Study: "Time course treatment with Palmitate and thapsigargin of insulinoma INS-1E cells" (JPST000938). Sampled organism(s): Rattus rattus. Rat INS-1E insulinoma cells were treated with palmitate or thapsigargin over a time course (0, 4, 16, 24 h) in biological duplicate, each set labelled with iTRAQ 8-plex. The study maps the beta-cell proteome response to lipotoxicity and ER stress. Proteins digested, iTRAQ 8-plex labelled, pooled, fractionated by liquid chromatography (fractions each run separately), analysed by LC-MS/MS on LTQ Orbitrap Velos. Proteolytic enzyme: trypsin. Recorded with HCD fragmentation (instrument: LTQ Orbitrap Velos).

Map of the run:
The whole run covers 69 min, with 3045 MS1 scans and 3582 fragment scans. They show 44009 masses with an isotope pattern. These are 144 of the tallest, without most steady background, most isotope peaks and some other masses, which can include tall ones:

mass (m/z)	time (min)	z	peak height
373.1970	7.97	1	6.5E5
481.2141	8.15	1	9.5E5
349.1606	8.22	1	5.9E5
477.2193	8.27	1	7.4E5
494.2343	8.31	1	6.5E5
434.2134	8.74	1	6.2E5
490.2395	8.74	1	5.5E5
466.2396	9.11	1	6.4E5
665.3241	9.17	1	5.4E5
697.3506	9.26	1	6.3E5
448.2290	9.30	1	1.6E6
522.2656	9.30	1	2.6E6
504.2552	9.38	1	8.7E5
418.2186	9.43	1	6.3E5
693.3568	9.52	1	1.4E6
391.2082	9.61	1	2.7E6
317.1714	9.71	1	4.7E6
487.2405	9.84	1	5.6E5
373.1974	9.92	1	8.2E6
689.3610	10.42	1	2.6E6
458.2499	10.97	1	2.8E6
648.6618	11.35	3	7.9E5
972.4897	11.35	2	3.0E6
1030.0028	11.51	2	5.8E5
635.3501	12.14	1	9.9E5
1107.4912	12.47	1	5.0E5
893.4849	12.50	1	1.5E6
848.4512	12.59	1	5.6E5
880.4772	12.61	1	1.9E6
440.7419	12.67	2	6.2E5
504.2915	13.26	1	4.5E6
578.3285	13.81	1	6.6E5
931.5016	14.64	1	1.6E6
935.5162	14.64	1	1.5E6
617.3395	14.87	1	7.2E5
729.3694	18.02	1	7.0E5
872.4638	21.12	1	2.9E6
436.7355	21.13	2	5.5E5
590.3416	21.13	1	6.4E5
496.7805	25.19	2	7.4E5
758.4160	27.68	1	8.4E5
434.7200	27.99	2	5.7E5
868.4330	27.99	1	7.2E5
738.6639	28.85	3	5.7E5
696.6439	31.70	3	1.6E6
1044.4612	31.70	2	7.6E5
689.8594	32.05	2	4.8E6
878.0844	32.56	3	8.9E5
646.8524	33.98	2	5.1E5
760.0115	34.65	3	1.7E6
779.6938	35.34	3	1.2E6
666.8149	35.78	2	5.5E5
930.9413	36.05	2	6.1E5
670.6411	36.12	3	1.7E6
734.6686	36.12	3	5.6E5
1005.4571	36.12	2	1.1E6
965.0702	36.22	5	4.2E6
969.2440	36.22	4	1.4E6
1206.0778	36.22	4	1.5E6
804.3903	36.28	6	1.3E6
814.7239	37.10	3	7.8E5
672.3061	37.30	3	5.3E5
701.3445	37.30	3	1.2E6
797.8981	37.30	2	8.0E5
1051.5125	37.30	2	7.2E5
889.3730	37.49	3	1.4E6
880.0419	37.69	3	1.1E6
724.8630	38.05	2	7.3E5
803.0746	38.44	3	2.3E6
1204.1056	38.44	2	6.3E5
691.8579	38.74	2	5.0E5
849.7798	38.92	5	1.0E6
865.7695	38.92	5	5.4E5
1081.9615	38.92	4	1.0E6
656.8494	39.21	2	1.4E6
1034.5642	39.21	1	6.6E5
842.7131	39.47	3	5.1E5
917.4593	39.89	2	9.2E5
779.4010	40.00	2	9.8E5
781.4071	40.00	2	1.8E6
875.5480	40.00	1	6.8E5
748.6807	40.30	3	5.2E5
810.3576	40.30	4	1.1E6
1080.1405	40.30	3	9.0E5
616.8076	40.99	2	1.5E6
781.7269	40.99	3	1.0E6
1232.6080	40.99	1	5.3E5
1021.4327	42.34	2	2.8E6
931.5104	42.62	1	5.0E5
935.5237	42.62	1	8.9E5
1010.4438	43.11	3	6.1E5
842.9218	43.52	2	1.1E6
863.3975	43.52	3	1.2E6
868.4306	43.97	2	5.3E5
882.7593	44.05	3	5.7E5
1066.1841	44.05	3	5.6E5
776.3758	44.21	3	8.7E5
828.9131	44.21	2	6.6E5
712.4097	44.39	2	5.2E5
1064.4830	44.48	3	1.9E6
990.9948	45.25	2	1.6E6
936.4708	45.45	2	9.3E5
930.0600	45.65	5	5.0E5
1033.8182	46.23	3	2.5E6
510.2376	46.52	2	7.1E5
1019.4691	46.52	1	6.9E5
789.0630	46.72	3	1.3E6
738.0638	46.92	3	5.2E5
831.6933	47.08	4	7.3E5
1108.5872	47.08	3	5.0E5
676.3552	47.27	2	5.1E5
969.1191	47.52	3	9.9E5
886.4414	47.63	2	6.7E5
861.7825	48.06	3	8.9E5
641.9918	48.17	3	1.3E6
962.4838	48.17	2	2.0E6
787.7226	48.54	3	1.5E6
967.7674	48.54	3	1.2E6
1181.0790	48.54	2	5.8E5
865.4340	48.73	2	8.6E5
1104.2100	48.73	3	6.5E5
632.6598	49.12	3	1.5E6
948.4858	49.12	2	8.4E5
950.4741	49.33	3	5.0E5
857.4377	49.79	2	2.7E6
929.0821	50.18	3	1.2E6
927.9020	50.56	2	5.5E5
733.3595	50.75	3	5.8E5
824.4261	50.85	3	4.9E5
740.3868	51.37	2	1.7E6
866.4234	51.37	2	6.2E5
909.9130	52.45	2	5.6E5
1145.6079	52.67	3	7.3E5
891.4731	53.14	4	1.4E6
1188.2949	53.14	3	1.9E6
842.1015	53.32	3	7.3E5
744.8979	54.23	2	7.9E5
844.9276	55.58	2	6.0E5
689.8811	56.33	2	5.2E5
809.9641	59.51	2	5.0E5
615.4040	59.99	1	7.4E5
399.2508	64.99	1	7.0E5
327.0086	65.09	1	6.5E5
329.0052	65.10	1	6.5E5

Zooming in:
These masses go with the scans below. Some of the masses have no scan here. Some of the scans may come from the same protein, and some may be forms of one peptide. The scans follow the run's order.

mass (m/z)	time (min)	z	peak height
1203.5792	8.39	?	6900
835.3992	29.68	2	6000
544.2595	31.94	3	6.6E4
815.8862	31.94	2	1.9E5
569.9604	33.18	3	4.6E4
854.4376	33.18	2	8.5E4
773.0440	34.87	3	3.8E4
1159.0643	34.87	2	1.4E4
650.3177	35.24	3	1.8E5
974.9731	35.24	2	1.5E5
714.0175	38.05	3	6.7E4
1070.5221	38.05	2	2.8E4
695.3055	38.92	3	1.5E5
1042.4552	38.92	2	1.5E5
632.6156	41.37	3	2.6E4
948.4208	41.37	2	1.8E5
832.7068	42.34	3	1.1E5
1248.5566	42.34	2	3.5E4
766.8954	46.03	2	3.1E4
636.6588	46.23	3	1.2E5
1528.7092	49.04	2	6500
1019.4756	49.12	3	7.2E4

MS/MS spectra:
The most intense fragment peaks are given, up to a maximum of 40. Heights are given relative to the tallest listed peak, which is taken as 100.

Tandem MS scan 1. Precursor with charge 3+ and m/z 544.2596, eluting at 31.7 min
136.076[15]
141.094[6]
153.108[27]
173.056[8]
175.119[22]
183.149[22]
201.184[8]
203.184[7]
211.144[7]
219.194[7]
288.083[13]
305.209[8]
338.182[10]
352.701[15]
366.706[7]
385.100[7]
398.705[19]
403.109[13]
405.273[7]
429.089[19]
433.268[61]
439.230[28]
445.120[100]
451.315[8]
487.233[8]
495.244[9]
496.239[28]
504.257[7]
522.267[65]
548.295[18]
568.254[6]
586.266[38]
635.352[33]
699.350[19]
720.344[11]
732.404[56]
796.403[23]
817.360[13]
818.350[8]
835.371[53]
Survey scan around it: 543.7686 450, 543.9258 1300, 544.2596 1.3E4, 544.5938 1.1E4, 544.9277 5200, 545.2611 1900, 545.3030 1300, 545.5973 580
Explained peaks: 175.119 -> y1+, 338.182 -> y2+, 439.230 -> y3+, 586.266 -> y4+, 699.350 -> y5+, 796.403 -> y6+, 398.705 -> y6++, 433.268 -> b1+, 548.295 -> b2+, 720.344 -> b4+, 835.371 -> b5+, 522.267 -> y4-CH4SO+, 568.254 -> y4-H2O+, 635.352 -> y5-CH4SO+, 732.404 -> y6-CH4SO+, 366.706 -> y6-CH4SO++, 817.360 -> b5-H2O+, 818.350 -> b5-NH3+, 405.273 -> a1+, 173.056 -> internal N(deam)G, 183.149 -> internal PL-CO, 211.144 -> internal PL, 288.083 -> internal N(deam)GD, 403.109 -> internal N(deam)GDD, 136.076 -> immonium Y, 305.209 -> cleaved tag
Ranked matches:
1. (itraq8)-QN(deam)GDDPLM(ox)TYR - firm
Source protein: Prelamin-A/C (Lmna, P48679, Rattus norvegicus)

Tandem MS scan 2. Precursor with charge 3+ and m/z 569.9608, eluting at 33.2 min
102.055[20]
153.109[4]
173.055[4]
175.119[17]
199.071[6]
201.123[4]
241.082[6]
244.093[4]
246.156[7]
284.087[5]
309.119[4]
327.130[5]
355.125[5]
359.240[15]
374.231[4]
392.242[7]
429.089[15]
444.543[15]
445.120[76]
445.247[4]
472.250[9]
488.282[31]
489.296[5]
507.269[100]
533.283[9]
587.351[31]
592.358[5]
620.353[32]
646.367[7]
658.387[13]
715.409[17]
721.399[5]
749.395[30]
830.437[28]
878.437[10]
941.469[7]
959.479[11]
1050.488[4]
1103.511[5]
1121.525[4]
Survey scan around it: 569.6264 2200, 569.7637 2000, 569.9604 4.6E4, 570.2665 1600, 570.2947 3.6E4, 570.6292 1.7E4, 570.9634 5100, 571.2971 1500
Explained peaks: 175.119 -> y1+, 246.156 -> y2+, 359.240 -> y3+, 488.282 -> y4+, 587.351 -> y5+, 658.387 -> y6+, 715.409 -> y7+, 830.437 -> y8+, 959.479 -> y9+, 392.242 -> b1+, 507.269 -> b2+, 620.353 -> b3+, 749.395 -> b4+, 878.437 -> b5+, 1050.488 -> b7+, 1121.525 -> b8+, 941.469 -> y9-H2O+, 1103.511 -> b8-H2O+, 592.358 -> a3+, 721.399 -> a4+, 173.055 -> internal N(deam)G, 244.093 -> internal N(deam)GA, 102.055 -> immonium E
Ranked matches:
1. (itraq8)-SDIEEN(deam)GAVEIAR - firm
Source protein: cAMP-dependent protein kinase type II-beta regulatory subunit (Prkar2b, P12369, Rattus norvegicus)

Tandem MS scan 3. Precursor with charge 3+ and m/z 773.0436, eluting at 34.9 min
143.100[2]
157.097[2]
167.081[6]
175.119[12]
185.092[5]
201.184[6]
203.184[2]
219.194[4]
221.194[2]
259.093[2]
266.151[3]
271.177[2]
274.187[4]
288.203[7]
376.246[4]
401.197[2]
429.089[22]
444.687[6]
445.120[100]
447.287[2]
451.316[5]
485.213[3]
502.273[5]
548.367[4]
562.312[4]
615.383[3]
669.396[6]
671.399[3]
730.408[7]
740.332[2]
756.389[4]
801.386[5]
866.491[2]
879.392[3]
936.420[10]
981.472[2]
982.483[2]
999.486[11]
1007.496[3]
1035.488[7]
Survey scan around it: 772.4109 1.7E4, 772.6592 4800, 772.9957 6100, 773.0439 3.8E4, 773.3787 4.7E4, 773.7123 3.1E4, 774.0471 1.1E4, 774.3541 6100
Explained peaks: 175.119 -> y1+, 502.273 -> y5+, 801.386 -> y8+, 401.197 -> y8++, 999.486 -> y10+, 376.246 -> b1+, 447.287 -> b2+, 562.312 -> b3+, 879.392 -> b6+, 936.420 -> b7+, 1035.488 -> b8+, 981.472 -> y10-H2O+, 1007.496 -> a8+, 982.483 -> y10-H2O+ 13C
Ranked matches:
1. (itraq8)-AADSDDGVPSVPTPSDGGVNR - firm
Source protein: Target of EGR1 protein 1 (Toe1, A0A0G2JZE8, Rattus norvegicus)

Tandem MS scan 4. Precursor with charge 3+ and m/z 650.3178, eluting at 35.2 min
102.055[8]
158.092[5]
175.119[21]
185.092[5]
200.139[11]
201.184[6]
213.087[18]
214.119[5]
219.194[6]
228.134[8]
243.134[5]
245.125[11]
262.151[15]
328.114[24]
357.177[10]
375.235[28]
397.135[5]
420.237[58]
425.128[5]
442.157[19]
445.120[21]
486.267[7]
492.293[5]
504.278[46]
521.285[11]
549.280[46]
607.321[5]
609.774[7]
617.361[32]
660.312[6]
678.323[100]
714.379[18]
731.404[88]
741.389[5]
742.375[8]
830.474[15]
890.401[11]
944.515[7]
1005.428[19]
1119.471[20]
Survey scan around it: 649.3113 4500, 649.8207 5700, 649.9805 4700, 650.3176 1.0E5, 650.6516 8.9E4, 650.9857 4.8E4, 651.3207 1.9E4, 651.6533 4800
Explained peaks: 175.119 -> y1+, 262.151 -> y2+, 375.235 -> y3+, 504.278 -> y4+, 617.361 -> y5+, 731.404 -> y6+, 830.474 -> y7+, 944.515 -> y8+, 420.237 -> b1+, 549.280 -> b2+, 678.323 -> b3+, 890.401 -> b5+, 1005.428 -> b6+, 1119.471 -> b7+, 158.092 -> y1-NH3+, 245.125 -> y2-NH3+, 486.267 -> y4-H2O+, 714.379 -> y6-NH3+, 660.312 -> b3-H2O+, 521.285 -> a2+, 185.092 -> internal PD-CO, 200.139 -> internal NI-CO, 213.087 -> internal PD, 214.119 -> internal NV, 228.134 -> internal NI, 243.134 -> internal IE, 328.114 -> internal PDD, 357.177 -> internal NIE, 442.157 -> internal PDDN, 102.055 -> immonium E
Ranked matches:
1. (itraq8)-DEEPDDNVNIEISR - firm
Source protein: Similar to human chromosome 5 open reading frame 15 (C10h5orf15, D3ZQ77, Rattus norvegicus)

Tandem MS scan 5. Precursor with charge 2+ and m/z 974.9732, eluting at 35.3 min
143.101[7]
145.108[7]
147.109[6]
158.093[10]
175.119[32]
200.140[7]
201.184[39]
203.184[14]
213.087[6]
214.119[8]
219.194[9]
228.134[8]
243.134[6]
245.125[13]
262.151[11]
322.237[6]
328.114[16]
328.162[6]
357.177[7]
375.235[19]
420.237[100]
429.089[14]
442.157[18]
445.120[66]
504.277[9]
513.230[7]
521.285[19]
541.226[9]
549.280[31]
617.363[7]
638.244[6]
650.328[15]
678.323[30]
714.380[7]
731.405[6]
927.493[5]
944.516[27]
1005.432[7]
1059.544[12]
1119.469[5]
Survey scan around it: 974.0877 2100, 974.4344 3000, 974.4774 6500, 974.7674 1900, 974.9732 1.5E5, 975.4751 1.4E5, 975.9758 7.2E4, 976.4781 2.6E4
Same neutral mass as scan 4, in a different charge state and at about the same time. Recurring here: scan 4's b7+, y1+, y2+, y3+, y4+, y5+, y6+ and y8+.
Explained peaks: 175.119 -> y1+, 262.151 -> y2+, 375.235 -> y3+, 504.277 -> y4+, 617.363 -> y5+, 731.405 -> y6+, 944.516 -> y8+, 1059.544 -> y9+, 420.237 -> b1+, 549.280 -> b2+, 678.323 -> b3+, 1005.432 -> b6+, 1119.469 -> b7+, 158.093 -> y1-NH3+, 245.125 -> y2-NH3+, 714.380 -> y6-NH3+, 927.493 -> y8-NH3+, 521.285 -> a2+, 650.328 -> a3+, 200.140 -> internal NI-CO, 213.087 -> internal PD, 214.119 -> internal NV, 228.134 -> internal NI, 243.134 -> internal IE, 328.114 -> internal PDD, 328.162 -> internal NVN, 357.177 -> internal NIE, 442.157 -> internal PDDN, 541.226 -> internal PDDNV
Ranked matches:
1. (itraq8)-DEEPDDNVNIEISR - firm
Source protein: Similar to human chromosome 5 open reading frame 15 (C10h5orf15, D3ZQ77, Rattus norvegicus)

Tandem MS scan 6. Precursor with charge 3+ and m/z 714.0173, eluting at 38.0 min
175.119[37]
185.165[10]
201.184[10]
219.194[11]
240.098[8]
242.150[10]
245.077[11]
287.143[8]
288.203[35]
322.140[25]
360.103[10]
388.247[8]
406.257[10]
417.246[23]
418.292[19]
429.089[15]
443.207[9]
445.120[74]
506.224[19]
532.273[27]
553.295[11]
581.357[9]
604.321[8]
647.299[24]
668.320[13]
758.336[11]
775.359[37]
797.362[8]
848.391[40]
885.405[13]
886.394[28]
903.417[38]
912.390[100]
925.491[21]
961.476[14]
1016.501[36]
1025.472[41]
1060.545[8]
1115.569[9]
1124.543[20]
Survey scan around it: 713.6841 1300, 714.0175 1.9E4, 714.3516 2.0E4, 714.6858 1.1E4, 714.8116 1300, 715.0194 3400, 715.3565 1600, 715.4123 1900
Explained peaks: 175.119 -> y1+, 288.203 -> y2+, 417.246 -> y3+, 532.273 -> y4+, 647.299 -> y5+, 775.359 -> y6+, 903.417 -> y7+, 1016.501 -> y8+, 1115.569 -> y9+, 406.257 -> b1+, 553.295 -> b2+, 668.320 -> b3+, 797.362 -> b4+, 912.390 -> b5+, 1025.472 -> b6+, 1124.543 -> b7+, 758.336 -> y6-NH3+, 885.405 -> y7-H2O+, 886.394 -> y7-NH3+, 443.207 -> y7-H2O++, 604.321 -> b3-CH4SO+, 848.391 -> b5-CH4SO+, 961.476 -> b6-CH4SO+, 1060.545 -> b7-CH4SO+, 242.150 -> internal IQ, 245.077 -> internal DE, 360.103 -> internal DED
Ranked matches:
1. (itraq8)-TM(ox)DEDIVIQQDDEIR - firm
Source protein: DNA-directed RNA polymerase II subunit RPB7 (Polr2g, P62489, Rattus norvegicus)

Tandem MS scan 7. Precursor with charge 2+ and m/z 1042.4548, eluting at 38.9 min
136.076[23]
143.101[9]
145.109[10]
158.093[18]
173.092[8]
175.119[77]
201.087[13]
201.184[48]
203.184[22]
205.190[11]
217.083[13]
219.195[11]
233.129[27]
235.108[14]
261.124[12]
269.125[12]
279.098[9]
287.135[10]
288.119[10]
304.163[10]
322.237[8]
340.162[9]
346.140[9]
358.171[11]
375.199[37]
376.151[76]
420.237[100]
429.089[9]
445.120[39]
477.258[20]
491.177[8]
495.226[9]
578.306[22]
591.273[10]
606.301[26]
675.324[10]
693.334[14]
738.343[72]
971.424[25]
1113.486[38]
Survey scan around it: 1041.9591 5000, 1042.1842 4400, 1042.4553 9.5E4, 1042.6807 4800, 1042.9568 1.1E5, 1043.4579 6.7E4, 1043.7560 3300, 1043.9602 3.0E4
Explained peaks: 175.119 -> y1+, 304.163 -> y2+, 375.199 -> y3+, 591.273 -> y5+, 738.343 -> y6+, 1113.486 -> y9+, 420.237 -> b1+, 477.258 -> b2+, 606.301 -> b3+, 693.334 -> b4+, 971.424 -> b6+, 158.093 -> y1-NH3+, 287.135 -> y2-NH3+, 358.171 -> y3-NH3+, 675.324 -> b4-H2O+, 578.306 -> a3+, 173.092 -> internal EA-CO, 201.087 -> internal EA, 217.083 -> internal ES, 233.129 -> internal PY-CO, 235.108 -> internal FS, 261.124 -> internal PY, 279.098 -> internal YD, 288.119 -> internal SEA, 376.151 -> internal YDP, 491.177 -> internal DPYD, 136.076 -> immonium Y
Ranked matches:
1. (itraq8)-DGESYDPYDFSEAER - firm
Source protein: DNA replication licensing factor MCM3 (Mcm3, D3ZFP4, Rattus norvegicus)

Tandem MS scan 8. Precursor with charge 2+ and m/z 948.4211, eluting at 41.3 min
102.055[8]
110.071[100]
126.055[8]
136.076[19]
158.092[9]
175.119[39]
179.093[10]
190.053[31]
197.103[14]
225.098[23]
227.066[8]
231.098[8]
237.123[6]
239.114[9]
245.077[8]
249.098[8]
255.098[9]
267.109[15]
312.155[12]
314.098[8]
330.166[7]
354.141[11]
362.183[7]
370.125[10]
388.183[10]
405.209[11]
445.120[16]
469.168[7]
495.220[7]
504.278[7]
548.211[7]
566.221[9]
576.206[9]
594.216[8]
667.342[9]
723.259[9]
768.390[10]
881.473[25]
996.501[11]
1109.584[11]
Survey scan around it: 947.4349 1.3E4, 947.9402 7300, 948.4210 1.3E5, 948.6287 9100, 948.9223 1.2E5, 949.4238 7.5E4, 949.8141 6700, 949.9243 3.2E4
Explained peaks: 175.119 -> y1+, 405.209 -> y3+, 504.278 -> y4+, 667.342 -> y5+, 768.390 -> y6+, 881.473 -> y7+, 996.501 -> y8+, 1109.584 -> y9+, 190.053 -> b1+, 158.092 -> y1-NH3+, 388.183 -> y3-NH3+, 255.098 -> b2-CH4SO+, 370.125 -> b3-CH4SO+, 594.216 -> b5-CH4SO+, 723.259 -> b6-CH4SO+, 197.103 -> internal SH-CO, 225.098 -> internal SH, 227.066 -> internal ED-H2O, 231.098 -> internal TE, 239.114 -> internal HE-CO, 245.077 -> internal ED, 249.098 -> internal HE-H2O, 267.109 -> internal HE, 312.155 -> internal DLT-H2O, 330.166 -> internal DLT, 354.141 -> internal SHE, 469.168 -> internal EDSH, 495.220 -> internal HELD, 102.055 -> immonium E, 110.071 -> immonium H, 136.076 -> immonium Y
Ranked matches:
1. (ac)-M(ox)EDSHELDLTYVTER - firm
Source protein: Tensin 3 (Tns3, A0A8I6A502, Rattus norvegicus)

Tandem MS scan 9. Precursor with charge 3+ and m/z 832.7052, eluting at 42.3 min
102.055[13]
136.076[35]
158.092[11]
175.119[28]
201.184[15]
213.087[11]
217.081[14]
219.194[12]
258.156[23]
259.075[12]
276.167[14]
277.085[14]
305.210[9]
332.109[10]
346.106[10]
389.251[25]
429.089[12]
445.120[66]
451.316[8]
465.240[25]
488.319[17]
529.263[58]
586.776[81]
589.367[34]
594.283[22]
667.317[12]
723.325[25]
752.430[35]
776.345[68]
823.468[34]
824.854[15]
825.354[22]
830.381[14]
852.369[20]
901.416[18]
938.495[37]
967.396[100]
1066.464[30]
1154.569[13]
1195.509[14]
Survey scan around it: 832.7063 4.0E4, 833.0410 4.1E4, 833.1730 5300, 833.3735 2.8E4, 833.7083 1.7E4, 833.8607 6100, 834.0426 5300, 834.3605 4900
Explained peaks: 175.119 -> y1+, 276.167 -> y2+, 389.251 -> y3+, 488.319 -> y4+, 589.367 -> y5+, 752.430 -> y6+, 823.468 -> y7+, 938.495 -> y8+, 1154.569 -> y10+, 465.240 -> b1+, 594.283 -> b2+, 723.325 -> b3+, 852.369 -> b4+, 967.396 -> b5+, 1066.464 -> b6+, 1195.509 -> b7+, 158.092 -> y1-NH3+, 258.156 -> y2-H2O+, 217.081 -> internal SE, 259.075 -> internal EM(ox)-H2O, 277.085 -> internal EM(ox), 332.109 -> internal SED, 102.055 -> immonium E, 136.076 -> immonium Y, 305.210 -> cleaved tag
Ranked matches:
1. (itraq8)-C(cam)EEEDVEM(ox)SEDAYTVLTR - firm
Source protein: RuvB-like helicase (Ruvbl2, A0A8I6AAZ0, Rattus norvegicus)

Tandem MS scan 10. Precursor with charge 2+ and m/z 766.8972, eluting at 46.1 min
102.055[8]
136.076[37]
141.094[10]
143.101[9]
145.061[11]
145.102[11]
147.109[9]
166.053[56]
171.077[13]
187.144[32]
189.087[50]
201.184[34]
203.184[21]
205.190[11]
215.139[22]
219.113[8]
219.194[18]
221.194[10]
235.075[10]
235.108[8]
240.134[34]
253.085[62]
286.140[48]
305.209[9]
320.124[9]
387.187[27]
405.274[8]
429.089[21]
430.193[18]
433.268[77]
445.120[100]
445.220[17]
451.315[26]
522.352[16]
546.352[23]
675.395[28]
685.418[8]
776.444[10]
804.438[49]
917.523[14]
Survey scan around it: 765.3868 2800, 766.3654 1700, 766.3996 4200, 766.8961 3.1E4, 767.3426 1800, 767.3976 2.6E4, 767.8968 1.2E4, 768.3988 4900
Explained peaks: 166.053 -> y1+, 253.085 -> y2+, 433.268 -> b1+, 546.352 -> b2+, 675.395 -> b3+, 804.438 -> b4+, 917.523 -> b5+, 189.087 -> y2-CH4SO+, 235.075 -> y2-H2O+, 405.274 -> a1+, 776.444 -> a4+, 102.055 -> immonium E, 136.076 -> immonium Y, 305.209 -> cleaved tag
Ranked matches:
1. (itraq8)-QIEELYSISM(ox) - firm
Source protein: Long-chain-fatty-acid--CoA ligase 6 (Acsl6, P33124, Rattus norvegicus)

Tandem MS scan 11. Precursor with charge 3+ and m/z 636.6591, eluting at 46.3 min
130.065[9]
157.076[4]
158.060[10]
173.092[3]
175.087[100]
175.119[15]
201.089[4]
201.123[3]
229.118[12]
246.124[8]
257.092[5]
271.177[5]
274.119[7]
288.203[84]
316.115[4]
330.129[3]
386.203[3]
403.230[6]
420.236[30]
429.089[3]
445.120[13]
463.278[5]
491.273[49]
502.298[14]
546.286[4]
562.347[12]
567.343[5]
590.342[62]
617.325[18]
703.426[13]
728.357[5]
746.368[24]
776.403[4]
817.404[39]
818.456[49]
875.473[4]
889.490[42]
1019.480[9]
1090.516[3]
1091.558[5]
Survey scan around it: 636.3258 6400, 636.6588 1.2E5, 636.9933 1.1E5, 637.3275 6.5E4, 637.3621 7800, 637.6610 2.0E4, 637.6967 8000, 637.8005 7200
Explained peaks: 175.119 -> y1+, 420.236 -> b1+, 491.273 -> b2+, 703.426 -> b4+, 463.278 -> a2+
Ranked matches:
1. (itraq8)-DAIVNC(cam)LDEDRQR - tentative
Source protein: MICAL-like protein 1 (Micall1, D3ZQL6, Rattus norvegicus), if the peptide is right

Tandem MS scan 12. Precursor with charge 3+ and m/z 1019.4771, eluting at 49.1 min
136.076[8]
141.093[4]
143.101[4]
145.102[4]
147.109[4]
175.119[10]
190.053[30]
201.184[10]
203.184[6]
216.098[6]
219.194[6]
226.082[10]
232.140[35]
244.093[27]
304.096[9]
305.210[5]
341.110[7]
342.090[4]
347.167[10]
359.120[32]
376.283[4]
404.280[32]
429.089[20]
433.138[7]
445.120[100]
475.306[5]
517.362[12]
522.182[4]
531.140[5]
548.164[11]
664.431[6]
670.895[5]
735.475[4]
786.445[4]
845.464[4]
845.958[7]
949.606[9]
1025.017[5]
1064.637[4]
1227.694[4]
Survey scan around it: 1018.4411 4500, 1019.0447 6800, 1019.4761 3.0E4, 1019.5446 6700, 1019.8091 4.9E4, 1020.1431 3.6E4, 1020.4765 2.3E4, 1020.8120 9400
Explained peaks: 175.119 -> y1+, 735.475 -> y3+, 949.606 -> y5+, 475.306 -> y5++, 1064.637 -> y6+, 1227.694 -> y7+, 670.895 -> y8++, 845.464 -> y11++, 190.053 -> b1+, 304.096 -> b2+, 433.138 -> b3+, 548.164 -> b4+, 531.140 -> b4-NH3+, 341.110 -> internal NED-H2O, 359.120 -> internal NED, 522.182 -> internal NEDY, 136.076 -> immonium Y, 305.210 -> cleaved tag, 845.958 -> y11++ 13C
Ranked matches:
1. (ac)-M(ox)NEDYANINEDYADIYDTIQK(itraq8)R - firm
Source protein: Chloride intracellular channel protein (Clic5, A0ABK0LRK3, Rattus norvegicus)

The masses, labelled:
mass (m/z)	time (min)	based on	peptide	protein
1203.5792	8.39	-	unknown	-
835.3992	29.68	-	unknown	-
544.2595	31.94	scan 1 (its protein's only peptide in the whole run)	(itraq8)-QN(deam)GDDPLM(ox)TYR	Lmna (rests on one peptide)
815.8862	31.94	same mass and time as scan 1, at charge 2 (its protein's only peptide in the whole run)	(itraq8)-QN(deam)GDDPLM(ox)TYR	Lmna (rests on one peptide)
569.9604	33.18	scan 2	(itraq8)-SDIEEN(deam)GAVEIAR	Prkar2b
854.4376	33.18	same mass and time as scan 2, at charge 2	(itraq8)-SDIEEN(deam)GAVEIAR	Prkar2b
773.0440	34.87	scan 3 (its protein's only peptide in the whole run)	(itraq8)-AADSDDGVPSVPTPSDGGVNR	Toe1 (rests on one peptide)
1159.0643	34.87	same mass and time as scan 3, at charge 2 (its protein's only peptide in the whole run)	(itraq8)-AADSDDGVPSVPTPSDGGVNR	Toe1 (rests on one peptide)
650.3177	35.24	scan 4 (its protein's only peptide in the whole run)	(itraq8)-DEEPDDNVNIEISR	C10h5orf15 (rests on one peptide)
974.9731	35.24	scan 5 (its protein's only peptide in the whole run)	(itraq8)-DEEPDDNVNIEISR	C10h5orf15 (rests on one peptide)
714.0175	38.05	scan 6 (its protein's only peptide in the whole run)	(itraq8)-TM(ox)DEDIVIQQDDEIR	Polr2g (rests on one peptide)
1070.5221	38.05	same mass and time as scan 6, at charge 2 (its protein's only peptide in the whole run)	(itraq8)-TM(ox)DEDIVIQQDDEIR	Polr2g (rests on one peptide)
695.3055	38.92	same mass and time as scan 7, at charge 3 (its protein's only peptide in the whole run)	(itraq8)-DGESYDPYDFSEAER	Mcm3 (rests on one peptide)
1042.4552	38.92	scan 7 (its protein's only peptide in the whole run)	(itraq8)-DGESYDPYDFSEAER	Mcm3 (rests on one peptide)
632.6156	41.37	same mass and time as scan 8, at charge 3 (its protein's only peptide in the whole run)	(ac)-M(ox)EDSHELDLTYVTER	Tns3 (rests on one peptide)
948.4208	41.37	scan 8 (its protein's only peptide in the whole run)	(ac)-M(ox)EDSHELDLTYVTER	Tns3 (rests on one peptide)
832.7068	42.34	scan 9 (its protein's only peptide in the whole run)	(itraq8)-C(cam)EEEDVEM(ox)SEDAYTVLTR	Ruvbl2 (rests on one peptide)
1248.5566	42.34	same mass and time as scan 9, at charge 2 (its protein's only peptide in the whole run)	(itraq8)-C(cam)EEEDVEM(ox)SEDAYTVLTR	Ruvbl2 (rests on one peptide)
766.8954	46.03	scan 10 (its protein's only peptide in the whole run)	(itraq8)-QIEELYSISM(ox)	Acsl6 (rests on one peptide)
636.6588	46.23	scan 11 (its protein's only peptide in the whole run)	(itraq8)-DAIVNC(cam)LDEDRQR (uncertain)	Micall1, if the peptide is right (rests on one peptide)
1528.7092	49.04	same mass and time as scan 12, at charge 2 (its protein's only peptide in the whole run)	(ac)-M(ox)NEDYANINEDYADIYDTIQK(itraq8)R	Clic5 (rests on one peptide)
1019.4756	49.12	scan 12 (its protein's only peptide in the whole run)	(ac)-M(ox)NEDYANINEDYADIYDTIQK(itraq8)R	Clic5 (rests on one peptide)